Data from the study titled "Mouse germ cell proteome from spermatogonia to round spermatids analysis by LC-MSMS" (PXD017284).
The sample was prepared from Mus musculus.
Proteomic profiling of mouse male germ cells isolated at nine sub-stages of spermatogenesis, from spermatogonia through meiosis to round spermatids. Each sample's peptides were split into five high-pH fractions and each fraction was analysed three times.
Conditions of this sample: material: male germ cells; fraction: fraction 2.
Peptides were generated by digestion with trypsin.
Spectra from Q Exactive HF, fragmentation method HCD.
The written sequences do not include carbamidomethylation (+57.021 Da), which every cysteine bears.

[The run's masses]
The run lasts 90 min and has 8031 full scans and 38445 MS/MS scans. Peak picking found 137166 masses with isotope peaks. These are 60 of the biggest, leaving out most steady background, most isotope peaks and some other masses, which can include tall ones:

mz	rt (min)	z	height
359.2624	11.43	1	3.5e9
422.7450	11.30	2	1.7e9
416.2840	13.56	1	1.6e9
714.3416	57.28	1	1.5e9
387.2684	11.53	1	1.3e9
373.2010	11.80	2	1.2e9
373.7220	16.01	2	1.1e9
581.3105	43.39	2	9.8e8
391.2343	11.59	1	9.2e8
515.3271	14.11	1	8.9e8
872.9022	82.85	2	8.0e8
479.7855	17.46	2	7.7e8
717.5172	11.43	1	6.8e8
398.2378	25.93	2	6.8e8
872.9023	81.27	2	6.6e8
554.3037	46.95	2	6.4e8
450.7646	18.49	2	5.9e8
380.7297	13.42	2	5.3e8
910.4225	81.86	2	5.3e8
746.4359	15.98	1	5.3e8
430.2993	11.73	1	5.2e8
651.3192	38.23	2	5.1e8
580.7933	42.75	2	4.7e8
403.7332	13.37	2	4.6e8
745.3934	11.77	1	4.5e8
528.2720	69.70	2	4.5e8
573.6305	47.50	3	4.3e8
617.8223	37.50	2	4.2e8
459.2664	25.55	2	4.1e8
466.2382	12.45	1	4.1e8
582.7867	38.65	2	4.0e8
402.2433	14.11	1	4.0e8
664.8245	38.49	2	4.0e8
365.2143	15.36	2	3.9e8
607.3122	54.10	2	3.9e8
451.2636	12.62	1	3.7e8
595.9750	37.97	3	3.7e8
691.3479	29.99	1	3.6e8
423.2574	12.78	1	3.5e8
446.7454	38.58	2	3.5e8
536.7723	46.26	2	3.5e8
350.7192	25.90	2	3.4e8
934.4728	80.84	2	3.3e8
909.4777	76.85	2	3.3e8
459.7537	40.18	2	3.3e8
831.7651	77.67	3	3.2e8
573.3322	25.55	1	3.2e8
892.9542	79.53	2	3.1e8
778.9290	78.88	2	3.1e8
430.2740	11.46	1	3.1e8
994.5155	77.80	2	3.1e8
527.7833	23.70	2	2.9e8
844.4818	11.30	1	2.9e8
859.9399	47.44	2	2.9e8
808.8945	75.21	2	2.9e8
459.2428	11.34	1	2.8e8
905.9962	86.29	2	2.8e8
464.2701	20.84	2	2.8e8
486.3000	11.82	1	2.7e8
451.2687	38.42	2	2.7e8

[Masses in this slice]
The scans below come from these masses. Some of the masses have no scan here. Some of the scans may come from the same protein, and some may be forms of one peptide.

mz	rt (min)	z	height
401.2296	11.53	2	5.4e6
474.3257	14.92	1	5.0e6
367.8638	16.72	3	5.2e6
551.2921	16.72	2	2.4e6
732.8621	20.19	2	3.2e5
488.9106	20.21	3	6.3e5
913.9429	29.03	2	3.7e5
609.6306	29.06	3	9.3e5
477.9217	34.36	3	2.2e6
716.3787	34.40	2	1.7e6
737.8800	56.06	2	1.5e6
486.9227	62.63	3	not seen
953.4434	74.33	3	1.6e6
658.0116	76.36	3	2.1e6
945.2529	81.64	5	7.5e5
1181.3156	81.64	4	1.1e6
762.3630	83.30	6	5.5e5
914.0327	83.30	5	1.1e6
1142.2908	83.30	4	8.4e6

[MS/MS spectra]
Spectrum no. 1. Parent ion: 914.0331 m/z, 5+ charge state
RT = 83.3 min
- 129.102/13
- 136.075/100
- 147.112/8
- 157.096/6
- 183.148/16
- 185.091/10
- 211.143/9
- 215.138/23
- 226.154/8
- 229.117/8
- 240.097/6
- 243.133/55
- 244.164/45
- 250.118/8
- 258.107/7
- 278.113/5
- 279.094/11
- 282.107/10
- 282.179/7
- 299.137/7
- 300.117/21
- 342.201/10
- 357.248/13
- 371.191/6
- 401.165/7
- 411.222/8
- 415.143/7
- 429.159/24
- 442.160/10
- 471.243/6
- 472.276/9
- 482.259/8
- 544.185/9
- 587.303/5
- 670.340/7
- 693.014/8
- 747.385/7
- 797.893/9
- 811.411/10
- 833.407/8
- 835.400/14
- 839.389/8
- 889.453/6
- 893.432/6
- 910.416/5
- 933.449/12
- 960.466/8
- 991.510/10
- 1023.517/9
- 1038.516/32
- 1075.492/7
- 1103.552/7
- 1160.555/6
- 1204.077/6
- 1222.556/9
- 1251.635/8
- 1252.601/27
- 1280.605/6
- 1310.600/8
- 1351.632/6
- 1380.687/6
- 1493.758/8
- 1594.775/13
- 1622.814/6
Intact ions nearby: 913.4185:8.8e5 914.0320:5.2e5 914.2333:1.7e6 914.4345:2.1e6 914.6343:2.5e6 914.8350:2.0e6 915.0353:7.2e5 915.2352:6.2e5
Fragment assignments: {"129.102": "y1-H2O", "136.075": "imm Y", "147.112": "y1", "157.096": "PS-CO internal", "183.148": "PI-CO internal", "185.091": "PS internal", "211.143": "PI internal", "215.138": "a2", "226.154": "y2-H2O", "229.117": "EV internal", "240.097": "EQ-H2O internal", "243.133": "b2", "244.164": "y2", "258.107": "EQ internal", "279.094": "YD internal", "282.107": "DPS-H2O internal", "282.179": "PIA internal", "300.117": "DPS internal", "342.201": "b3", "357.248": "y3", "371.191": "LEQ internal", "411.222": "EPIA internal", "415.143": "DPSD internal", "429.159": "PSDE internal", "442.160": "YYD internal", "471.243": "b4", "472.276": "y4", "482.259": "PIAEA internal", "587.303": "y5", "670.340": "b6", "747.385": "b13²⁺", "797.893": "y13²⁺", "811.411": "b14²⁺", "833.407": "y14²⁺", "835.400": "y22³⁺", "933.449": "y16²⁺", "960.466": "y8", "991.510": "b9", "1038.516": "y18²⁺", "1075.492": "y9", "1160.555": "y20²⁺", "1204.077": "y21²⁺", "1222.556": "y10", "1251.635": "b11", "1252.601": "y22²⁺", "1493.758": "b13", "1594.775": "y13"}
Hits:
  IEVEQALAHPYLEQYYDPSDEPIAEAPFKFDMELDDLPK | almost certain, 99%
From: Mitogen-activated protein kinase 1 (Mapk1, P63085)

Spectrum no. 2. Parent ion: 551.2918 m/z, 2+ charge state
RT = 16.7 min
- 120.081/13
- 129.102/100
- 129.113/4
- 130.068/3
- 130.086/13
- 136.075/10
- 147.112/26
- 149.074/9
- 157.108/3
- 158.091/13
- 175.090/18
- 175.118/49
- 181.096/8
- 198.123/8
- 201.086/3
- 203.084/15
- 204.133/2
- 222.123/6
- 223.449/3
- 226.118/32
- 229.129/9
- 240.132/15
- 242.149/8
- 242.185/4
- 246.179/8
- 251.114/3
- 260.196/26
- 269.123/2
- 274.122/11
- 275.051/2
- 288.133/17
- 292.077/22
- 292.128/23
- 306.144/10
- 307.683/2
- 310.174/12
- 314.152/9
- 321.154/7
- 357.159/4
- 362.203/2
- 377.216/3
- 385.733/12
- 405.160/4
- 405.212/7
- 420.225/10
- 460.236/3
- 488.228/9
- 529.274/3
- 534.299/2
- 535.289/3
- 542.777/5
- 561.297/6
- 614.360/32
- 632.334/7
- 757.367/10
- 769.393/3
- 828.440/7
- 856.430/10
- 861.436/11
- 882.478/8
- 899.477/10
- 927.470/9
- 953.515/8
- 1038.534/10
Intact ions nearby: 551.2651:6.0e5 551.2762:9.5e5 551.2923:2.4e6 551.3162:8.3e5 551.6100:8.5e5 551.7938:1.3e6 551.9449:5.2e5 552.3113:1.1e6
Fragment assignments: {"129.113": "imm R", "157.108": "y1-H2O", "158.091": "y1-NH3", "175.090": "a2", "175.118": "y1", "203.084": "b2", "229.129": "y2-NH3", "242.149": "AVA internal", "307.683": "y6²⁺", "377.216": "y7-NH3²⁺", "385.733": "y7²⁺", "488.228": "b4", "542.777": "parent-NH3²⁺", "614.360": "y6", "757.367": "b7", "828.440": "a8", "856.430": "b8", "882.478": "y8-NH3", "899.477": "a9", "927.470": "b9", "953.515": "y9-NH3"}
Hits:
  MAERPTAVAR | almost certain, 99%
From: Anillin (Anln, Q8K298)
Probable second peptide in the scan: EKPQMPTAHAAQSQK, 3+, precursor 551.28. Ions: y1 147.112, y3 362.203, y5 561.297, y6 632.334, y7 769.393, y10 1038.534

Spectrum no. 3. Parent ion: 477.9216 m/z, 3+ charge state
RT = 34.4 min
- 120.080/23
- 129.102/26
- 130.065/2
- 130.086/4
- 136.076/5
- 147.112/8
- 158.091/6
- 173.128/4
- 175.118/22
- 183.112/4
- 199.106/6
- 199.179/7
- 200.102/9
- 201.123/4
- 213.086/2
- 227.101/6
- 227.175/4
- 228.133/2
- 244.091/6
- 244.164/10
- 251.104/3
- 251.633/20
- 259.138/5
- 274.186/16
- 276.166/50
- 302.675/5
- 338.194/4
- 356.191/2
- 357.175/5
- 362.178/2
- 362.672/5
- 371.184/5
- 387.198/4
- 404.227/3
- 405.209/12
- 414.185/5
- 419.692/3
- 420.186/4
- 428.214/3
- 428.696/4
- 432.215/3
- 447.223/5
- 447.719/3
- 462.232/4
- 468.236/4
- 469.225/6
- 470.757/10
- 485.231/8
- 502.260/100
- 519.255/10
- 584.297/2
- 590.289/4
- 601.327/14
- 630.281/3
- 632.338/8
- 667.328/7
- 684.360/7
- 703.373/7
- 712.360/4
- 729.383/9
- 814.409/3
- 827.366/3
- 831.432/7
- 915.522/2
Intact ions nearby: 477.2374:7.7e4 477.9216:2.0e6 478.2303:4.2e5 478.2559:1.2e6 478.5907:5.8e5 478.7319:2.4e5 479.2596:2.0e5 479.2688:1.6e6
Fragment assignments: {"120.080": "imm F", "158.091": "y1-NH3", "175.118": "y1", "199.106": "PE-CO internal", "200.102": "AQ internal", "227.101": "PE internal", "228.133": "QV internal", "244.091": "QD internal", "251.633": "y4²⁺", "259.138": "y2-NH3", "276.166": "b2", "356.191": "y6-H2O²⁺", "357.175": "QDI internal", "387.198": "b3-NH3", "404.227": "b3", "405.209": "y3", "428.214": "QDIA internal", "485.231": "y4-NH3", "502.260": "y4", "519.255": "b4", "584.297": "y5-NH3", "601.327": "y5", "632.338": "b5", "703.373": "b6", "712.360": "y6-NH3", "729.383": "y6", "814.409": "b7-NH3", "831.432": "b7"}
Hits:
  FKQDIAQVPETR | almost certain, 98%
From: Zinc finger protein 655 (Znf655, Q9CZP3)

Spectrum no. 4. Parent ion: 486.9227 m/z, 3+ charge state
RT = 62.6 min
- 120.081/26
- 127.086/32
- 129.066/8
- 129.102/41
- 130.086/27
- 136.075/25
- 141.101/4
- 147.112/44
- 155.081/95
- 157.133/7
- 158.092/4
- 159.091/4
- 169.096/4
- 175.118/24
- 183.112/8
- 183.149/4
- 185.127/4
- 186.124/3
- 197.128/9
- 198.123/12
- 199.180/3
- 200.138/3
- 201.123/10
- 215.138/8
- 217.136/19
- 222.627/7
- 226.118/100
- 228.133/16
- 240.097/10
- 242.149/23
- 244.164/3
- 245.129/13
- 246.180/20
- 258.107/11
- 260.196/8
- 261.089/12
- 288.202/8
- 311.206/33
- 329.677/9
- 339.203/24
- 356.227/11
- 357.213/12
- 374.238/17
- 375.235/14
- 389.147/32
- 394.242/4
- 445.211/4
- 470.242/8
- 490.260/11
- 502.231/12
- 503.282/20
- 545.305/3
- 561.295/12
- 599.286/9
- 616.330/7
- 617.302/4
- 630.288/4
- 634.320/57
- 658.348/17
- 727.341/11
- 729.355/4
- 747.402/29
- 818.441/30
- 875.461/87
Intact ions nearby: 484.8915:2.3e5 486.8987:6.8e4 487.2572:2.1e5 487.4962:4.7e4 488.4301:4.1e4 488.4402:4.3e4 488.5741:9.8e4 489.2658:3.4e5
Fragment assignments: {"158.092": "y1-NH3", "175.118": "y1", "217.136": "a2", "245.129": "b2", "329.677": "y6²⁺", "375.235": "y3", "490.260": "y4", "561.295": "y5", "658.348": "y6"}
Hits:
  MLLNVETPADVTR | highly likely, 90%
From: Ribosomal oxygenase 2 (Riox2, Q8CD15)

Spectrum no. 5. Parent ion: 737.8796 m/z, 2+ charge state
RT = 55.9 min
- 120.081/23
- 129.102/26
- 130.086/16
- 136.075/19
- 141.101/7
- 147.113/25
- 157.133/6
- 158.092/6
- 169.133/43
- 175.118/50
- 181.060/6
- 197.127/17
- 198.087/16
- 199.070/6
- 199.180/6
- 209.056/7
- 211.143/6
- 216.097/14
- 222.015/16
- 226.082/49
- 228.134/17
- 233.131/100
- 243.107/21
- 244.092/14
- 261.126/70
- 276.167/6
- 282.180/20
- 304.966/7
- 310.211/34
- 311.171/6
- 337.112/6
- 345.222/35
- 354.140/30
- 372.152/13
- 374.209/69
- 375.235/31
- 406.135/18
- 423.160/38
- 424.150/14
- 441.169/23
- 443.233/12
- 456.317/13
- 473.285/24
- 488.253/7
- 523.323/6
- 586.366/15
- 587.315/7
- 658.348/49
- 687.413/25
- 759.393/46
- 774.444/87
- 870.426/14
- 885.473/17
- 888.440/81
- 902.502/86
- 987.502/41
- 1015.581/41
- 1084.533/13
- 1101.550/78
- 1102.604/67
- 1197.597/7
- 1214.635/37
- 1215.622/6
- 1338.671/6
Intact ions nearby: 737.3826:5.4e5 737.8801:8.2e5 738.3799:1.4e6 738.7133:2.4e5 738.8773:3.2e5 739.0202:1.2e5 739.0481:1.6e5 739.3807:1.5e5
Against scan 4, the neutral mass is about 16.00 Da heavier. Shared peaks include that scan's y1, y3 and y6. Shifted by that mass: that scan's b2 to 261.126.
Fragment assignments: {"158.092": "y1-NH3", "175.118": "y1", "197.127": "b2-CH4SO", "228.134": "LN internal", "233.131": "a2", "261.126": "b2", "276.167": "y2", "310.211": "b3-CH4SO", "374.209": "b3", "375.235": "y3", "488.253": "b4", "523.323": "b5-CH4SO", "587.315": "b5", "658.348": "y6", "759.393": "y7", "870.426": "y8-H2O", "888.440": "y8", "987.502": "y9", "1084.533": "y10-NH3", "1101.550": "y10", "1197.597": "y11-NH3", "1214.635": "y11"}
Hits:
  M(+15.99)LLNVETPADVTR | almost certain, 99%
From: Ribosomal oxygenase 2 (Riox2, Q8CD15)

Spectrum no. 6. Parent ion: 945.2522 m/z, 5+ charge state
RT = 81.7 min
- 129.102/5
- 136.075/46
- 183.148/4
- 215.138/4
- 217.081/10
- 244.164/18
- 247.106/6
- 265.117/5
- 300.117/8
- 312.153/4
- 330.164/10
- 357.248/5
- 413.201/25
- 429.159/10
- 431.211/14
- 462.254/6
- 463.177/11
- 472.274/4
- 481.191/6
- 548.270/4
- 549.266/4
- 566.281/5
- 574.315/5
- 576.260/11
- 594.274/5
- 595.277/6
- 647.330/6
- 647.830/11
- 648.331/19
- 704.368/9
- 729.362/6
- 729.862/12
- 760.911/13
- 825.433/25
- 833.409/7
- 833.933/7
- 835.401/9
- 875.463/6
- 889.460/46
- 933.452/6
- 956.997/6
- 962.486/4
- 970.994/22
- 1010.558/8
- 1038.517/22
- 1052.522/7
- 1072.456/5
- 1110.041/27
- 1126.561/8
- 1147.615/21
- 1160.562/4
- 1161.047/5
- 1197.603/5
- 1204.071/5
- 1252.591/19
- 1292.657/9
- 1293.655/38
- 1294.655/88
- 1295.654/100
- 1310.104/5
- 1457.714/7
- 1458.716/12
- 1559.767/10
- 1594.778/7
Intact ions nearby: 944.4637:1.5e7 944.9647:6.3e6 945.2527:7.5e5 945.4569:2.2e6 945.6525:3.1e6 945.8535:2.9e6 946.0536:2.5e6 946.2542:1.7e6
Against scan 1, the neutral mass is about 156.10 Da heavier. Shared peaks include that scan's y13, y14²⁺, y16²⁺, y18²⁺, y20²⁺, y21²⁺, y22²⁺ and y22³⁺. Shifted by that mass, divided by the ion's charge: that scan's b9 to 1147.615 (b10 here), b13²⁺ to 825.433 (b14²⁺ here), b14²⁺ to 889.460 (b15²⁺ here).
Fragment assignments: {"129.102": "y1-H2O", "136.075": "imm Y", "244.164": "y2", "300.117": "DPS internal", "357.248": "y3", "429.159": "PSDE internal", "463.177": "YDPS internal", "472.274": "y4", "574.315": "b10²⁺", "704.368": "b12²⁺", "760.911": "b13²⁺", "825.433": "b14²⁺", "833.409": "y14²⁺", "835.401": "y22³⁺", "889.460": "b15²⁺", "933.452": "y16²⁺", "962.486": "b16-NH3²⁺", "970.994": "b16²⁺", "1010.558": "b9", "1038.517": "y18²⁺", "1052.522": "b17²⁺", "1110.041": "b18²⁺", "1147.615": "b10", "1160.562": "y20²⁺", "1204.071": "y21²⁺", "1252.591": "y22²⁺", "1310.104": "y23²⁺", "1594.778": "y13"}
Hits:
  RIEVEQALAHPYLEQYYDPSDEPIAEAPFKFDMELDDLPK | highly likely, 90%
From: Mitogen-activated protein kinase 1 (Mapk1, P63085)

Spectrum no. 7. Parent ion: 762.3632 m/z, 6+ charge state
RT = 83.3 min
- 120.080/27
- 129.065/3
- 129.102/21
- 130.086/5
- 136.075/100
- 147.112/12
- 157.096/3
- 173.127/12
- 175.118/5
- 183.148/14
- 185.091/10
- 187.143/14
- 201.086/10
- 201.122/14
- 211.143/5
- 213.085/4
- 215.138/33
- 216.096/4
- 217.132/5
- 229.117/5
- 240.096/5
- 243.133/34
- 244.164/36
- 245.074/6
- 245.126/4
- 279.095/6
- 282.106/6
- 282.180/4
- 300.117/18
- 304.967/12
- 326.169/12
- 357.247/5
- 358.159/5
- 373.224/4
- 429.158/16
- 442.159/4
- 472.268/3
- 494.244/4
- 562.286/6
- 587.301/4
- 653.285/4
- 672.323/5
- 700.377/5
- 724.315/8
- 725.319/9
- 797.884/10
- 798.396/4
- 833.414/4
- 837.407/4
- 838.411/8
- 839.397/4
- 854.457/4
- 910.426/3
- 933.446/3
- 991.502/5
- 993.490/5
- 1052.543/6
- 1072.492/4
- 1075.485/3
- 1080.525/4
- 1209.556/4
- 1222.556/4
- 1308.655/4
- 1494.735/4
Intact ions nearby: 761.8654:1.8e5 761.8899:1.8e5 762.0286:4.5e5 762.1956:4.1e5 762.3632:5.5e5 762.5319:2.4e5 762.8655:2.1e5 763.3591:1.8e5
Fragment assignments: {"120.080": "imm F", "129.102": "y1-H2O", "130.086": "y1-NH3", "136.075": "imm Y", "147.112": "y1", "157.096": "PS-CO internal", "183.148": "PI-CO internal", "185.091": "PS internal", "201.086": "AE internal", "201.122": "EV-CO internal", "211.143": "PI internal", "213.085": "DP internal", "215.138": "a2", "217.132": "PF-CO internal", "229.117": "EV internal", "243.133": "b2", "244.164": "y2", "245.074": "DE internal", "245.126": "PF internal", "279.095": "YD internal", "282.106": "DPS-H2O internal", "282.180": "PIA internal", "300.117": "DPS internal", "326.169": "DLP internal", "357.247": "y3", "358.159": "EVE internal", "373.224": "PFK internal", "429.158": "PSDE internal", "442.159": "YYD internal", "472.268": "y4", "587.301": "y5", "700.377": "y6", "797.884": "y13²⁺", "833.414": "y14²⁺", "854.457": "b8", "933.446": "y16²⁺", "991.502": "b9", "1075.485": "y9", "1080.525": "b18²⁺", "1222.556": "y10"}
Hits:
  IEVEQALAHPYLEQYYDPSDEPIAEAPFKFDMELDDLPK isolated at M+3 | highly likely, 90%
From: Mitogen-activated protein kinase 1 (Mapk1, P63085)

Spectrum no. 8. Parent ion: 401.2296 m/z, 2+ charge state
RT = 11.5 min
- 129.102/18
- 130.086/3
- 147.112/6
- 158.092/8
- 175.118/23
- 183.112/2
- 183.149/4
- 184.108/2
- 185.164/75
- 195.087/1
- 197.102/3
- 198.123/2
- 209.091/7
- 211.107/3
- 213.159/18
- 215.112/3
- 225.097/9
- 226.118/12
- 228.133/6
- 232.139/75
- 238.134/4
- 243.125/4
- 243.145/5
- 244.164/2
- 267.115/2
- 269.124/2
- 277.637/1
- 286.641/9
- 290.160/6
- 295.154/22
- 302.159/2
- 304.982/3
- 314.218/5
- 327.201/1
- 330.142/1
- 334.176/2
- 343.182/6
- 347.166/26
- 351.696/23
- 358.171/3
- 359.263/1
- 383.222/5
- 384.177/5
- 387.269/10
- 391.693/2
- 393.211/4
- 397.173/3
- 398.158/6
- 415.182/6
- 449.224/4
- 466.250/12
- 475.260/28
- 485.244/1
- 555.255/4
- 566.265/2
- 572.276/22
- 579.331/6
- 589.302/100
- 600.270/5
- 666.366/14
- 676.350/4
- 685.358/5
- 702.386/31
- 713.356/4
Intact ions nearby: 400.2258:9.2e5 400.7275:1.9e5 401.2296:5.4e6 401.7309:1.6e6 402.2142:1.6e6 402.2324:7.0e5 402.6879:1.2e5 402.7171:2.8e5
Fragment assignments: {"158.092": "y1-NH3", "175.118": "y1", "185.164": "a2", "213.159": "b2", "215.112": "y2-NH3", "228.133": "LN internal", "232.139": "y2", "238.134": "y4²⁺", "243.145": "NK internal", "286.641": "y5-NH3²⁺", "295.154": "y5²⁺", "327.201": "b3", "330.142": "y3-NH3", "343.182": "y6-NH3²⁺", "347.166": "y3", "351.696": "y6²⁺", "358.171": "NKD internal", "475.260": "y4", "572.276": "y5-NH3", "589.302": "y5", "685.358": "y6-NH3", "702.386": "y6"}
Hits:
  VLNKDGR | almost certain, 99%
From: Ribosomal oxygenase 2 (Riox2, Q8CD15)

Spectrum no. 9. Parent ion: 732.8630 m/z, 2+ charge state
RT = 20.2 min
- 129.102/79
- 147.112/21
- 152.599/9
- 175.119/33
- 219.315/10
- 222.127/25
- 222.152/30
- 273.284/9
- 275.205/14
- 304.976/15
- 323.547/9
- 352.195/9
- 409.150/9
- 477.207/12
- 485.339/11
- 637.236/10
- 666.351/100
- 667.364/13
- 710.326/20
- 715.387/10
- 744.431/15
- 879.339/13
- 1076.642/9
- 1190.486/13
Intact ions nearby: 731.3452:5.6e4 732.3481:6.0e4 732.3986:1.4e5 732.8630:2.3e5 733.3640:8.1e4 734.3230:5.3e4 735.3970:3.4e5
Fragment assignments: {"129.102": "y1-H2O", "147.112": "y1", "275.205": "y2", "477.207": "b4", "485.339": "y4", "637.236": "b5", "879.339": "b7"}
Hits:
  (-17.03)-QEVHCQNTPLKK | almost certain, 99%
From: Anillin (Anln, Q8K298)

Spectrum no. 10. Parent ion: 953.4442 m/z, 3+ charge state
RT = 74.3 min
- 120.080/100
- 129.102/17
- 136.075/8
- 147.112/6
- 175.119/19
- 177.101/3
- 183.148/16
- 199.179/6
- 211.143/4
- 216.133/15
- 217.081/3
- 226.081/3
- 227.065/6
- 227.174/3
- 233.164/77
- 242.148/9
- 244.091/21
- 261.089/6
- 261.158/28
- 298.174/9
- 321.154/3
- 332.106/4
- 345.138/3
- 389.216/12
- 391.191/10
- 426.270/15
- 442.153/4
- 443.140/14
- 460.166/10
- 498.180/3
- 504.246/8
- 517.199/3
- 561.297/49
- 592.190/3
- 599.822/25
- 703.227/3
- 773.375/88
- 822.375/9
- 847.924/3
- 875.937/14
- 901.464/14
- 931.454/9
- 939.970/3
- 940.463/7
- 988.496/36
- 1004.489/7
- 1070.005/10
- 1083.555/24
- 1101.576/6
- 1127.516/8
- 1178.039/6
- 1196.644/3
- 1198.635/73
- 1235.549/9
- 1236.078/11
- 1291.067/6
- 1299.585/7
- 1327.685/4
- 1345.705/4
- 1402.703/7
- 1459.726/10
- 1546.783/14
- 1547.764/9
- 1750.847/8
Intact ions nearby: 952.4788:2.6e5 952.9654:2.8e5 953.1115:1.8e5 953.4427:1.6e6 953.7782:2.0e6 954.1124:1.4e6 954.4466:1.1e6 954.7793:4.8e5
Fragment assignments: {"120.080": "imm F", "175.119": "y1", "183.148": "PI-CO internal", "211.143": "PI internal", "216.133": "SK internal", "217.081": "DT internal", "233.164": "a2", "242.148": "LQ internal", "244.091": "QD internal", "261.089": "ME internal", "261.158": "b2", "298.174": "PIS internal", "332.106": "DTD internal", "345.138": "QDT internal", "389.216": "b3", "391.191": "y3", "426.270": "PISK internal", "460.166": "QDTD internal", "504.246": "b4", "561.297": "y5", "599.822": "y11²⁺", "773.375": "y7", "875.937": "y17²⁺", "901.464": "y8", "931.454": "y18-NH3²⁺", "939.970": "y18²⁺", "988.496": "y9", "1004.489": "y19²⁺", "1070.005": "y20²⁺", "1101.576": "y10", "1127.516": "y21²⁺", "1178.039": "b22²⁺", "1198.635": "y11", "1235.549": "y23²⁺", "1291.067": "y24-NH3²⁺", "1299.585": "y24²⁺", "1327.685": "y12-H2O", "1345.705": "y12", "1402.703": "y13", "1459.726": "y14", "1546.783": "y15", "1750.847": "y17"}
Hits:
  FLQDTDMEQGFSGGFPISKPDGISER | almost certain, 99%
From: Zinc finger protein 655 (Znf655, Q9CZP3)

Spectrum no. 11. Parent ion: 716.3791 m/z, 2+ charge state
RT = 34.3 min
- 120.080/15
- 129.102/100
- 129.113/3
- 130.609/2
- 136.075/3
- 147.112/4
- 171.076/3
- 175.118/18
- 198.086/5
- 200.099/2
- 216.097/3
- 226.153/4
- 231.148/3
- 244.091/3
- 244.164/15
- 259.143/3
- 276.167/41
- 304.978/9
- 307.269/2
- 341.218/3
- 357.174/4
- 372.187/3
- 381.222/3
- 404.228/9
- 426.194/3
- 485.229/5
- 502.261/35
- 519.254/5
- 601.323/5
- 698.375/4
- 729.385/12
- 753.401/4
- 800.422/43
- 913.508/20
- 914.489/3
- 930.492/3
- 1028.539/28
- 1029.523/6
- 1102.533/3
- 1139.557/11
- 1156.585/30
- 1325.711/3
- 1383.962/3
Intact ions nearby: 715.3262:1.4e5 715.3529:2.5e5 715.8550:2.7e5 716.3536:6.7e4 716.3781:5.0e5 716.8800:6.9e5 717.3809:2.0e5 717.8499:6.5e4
The same neutral mass as scan 3, at another charge and at about the same time. Recurring here: that scan's b2, b3, b4, y1, y4, y5 and y6.
Fragment assignments: {"120.080": "imm F", "129.113": "imm R", "175.118": "y1", "216.097": "QD-CO internal", "244.091": "QD internal", "259.143": "b2-NH3", "276.167": "b2", "357.174": "QDI internal", "372.187": "KQD internal", "404.228": "b3", "485.229": "y4-NH3", "502.261": "y4", "519.254": "b4", "601.323": "y5", "729.385": "y6", "800.422": "y7", "913.508": "y8", "930.492": "b8", "1028.539": "y9", "1139.557": "b10-NH3", "1156.585": "b10"}
Hits:
  FKQDIAQVPETR | almost certain, 98%
From: Zinc finger protein 655 (Znf655, Q9CZP3)

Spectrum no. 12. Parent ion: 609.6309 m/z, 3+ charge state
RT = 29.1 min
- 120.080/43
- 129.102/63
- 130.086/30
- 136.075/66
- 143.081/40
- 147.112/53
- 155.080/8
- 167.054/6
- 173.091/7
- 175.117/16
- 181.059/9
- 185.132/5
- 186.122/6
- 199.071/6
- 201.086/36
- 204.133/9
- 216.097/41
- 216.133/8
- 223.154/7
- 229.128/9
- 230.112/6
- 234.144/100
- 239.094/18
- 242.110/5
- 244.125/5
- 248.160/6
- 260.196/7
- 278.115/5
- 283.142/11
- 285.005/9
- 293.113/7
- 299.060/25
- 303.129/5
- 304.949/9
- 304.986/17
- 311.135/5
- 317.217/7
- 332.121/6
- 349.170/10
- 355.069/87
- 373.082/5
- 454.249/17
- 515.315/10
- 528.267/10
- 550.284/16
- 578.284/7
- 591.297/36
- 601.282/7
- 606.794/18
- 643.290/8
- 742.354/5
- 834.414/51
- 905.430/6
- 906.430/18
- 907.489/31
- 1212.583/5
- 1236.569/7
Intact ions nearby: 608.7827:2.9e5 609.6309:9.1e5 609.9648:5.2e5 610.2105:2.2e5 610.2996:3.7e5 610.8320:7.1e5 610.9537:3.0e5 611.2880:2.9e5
Fragment assignments: {"129.102": "y1-H2O", "130.086": "y1-NH3", "143.081": "b2", "147.112": "y1", "216.133": "y2-H2O", "230.112": "b3", "234.144": "y2", "242.110": "GPS internal", "303.129": "SQS internal", "349.170": "y3", "578.284": "y11²⁺", "601.282": "PSLSTN(+0.98) internal", "606.794": "y12²⁺", "834.414": "y8", "1212.583": "y12"}
Hits:
  AASQSGLGPSHPSLSTN(+0.98)SK | highly likely, 90%
From: BUD13 homolog (Bud13, Q8R149)

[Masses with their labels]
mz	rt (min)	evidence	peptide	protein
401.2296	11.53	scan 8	VLNKDGR	Riox2
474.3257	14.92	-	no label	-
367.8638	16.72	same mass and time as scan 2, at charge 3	MAERPTAVAR	Anln
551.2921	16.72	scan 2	MAERPTAVAR	Anln
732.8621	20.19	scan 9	(-17.03)-QEVHCQNTPLKK	Anln
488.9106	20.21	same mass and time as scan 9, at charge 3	(-17.03)-QEVHCQNTPLKK	Anln
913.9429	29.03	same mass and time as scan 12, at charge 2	AASQSGLGPSHPSLSTN(+0.98)SK	Bud13
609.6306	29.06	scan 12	AASQSGLGPSHPSLSTN(+0.98)SK	Bud13
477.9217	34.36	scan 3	FKQDIAQVPETR	Znf655
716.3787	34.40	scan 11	FKQDIAQVPETR	Znf655
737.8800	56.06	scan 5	M(+15.99)LLNVETPADVTR	Riox2
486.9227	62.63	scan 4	MLLNVETPADVTR	Riox2
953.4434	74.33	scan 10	FLQDTDMEQGFSGGFPISKPDGISER	Znf655
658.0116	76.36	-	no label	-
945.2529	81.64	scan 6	RIEVEQALAHPYLEQYYDPSDEPIAEAPFKFDMELDDLPK	Mapk1
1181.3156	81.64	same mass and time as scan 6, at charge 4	RIEVEQALAHPYLEQYYDPSDEPIAEAPFKFDMELDDLPK	Mapk1
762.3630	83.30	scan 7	IEVEQALAHPYLEQYYDPSDEPIAEAPFKFDMELDDLPK isolated at M+3	Mapk1
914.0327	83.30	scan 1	IEVEQALAHPYLEQYYDPSDEPIAEAPFKFDMELDDLPK	Mapk1
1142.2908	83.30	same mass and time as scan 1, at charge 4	IEVEQALAHPYLEQYYDPSDEPIAEAPFKFDMELDDLPK	Mapk1

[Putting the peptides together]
- Scans 1, 6 and 7: 2 peptides of Mitogen-activated protein kinase 1 (Mapk1, P63085). These scans cover residues 299-338 of its 358 residues.
- Scans 2 and 9: 2 peptides of Anillin (Anln, Q8K298). These scans cover residues 23-32 and 460-471 of its 1121 residues.
- Scans 3, 10 and 11: 2 peptides of Zinc finger protein 655 (Znf655, Q9CZP3). These scans cover residues 33-58 and 111-122 of its 541 residues.
- Scans 4, 5 and 8: 2 peptides of Ribosomal oxygenase 2 (Riox2, Q8CD15). These scans cover residues 112-118 and 294-306 of its 465 residues.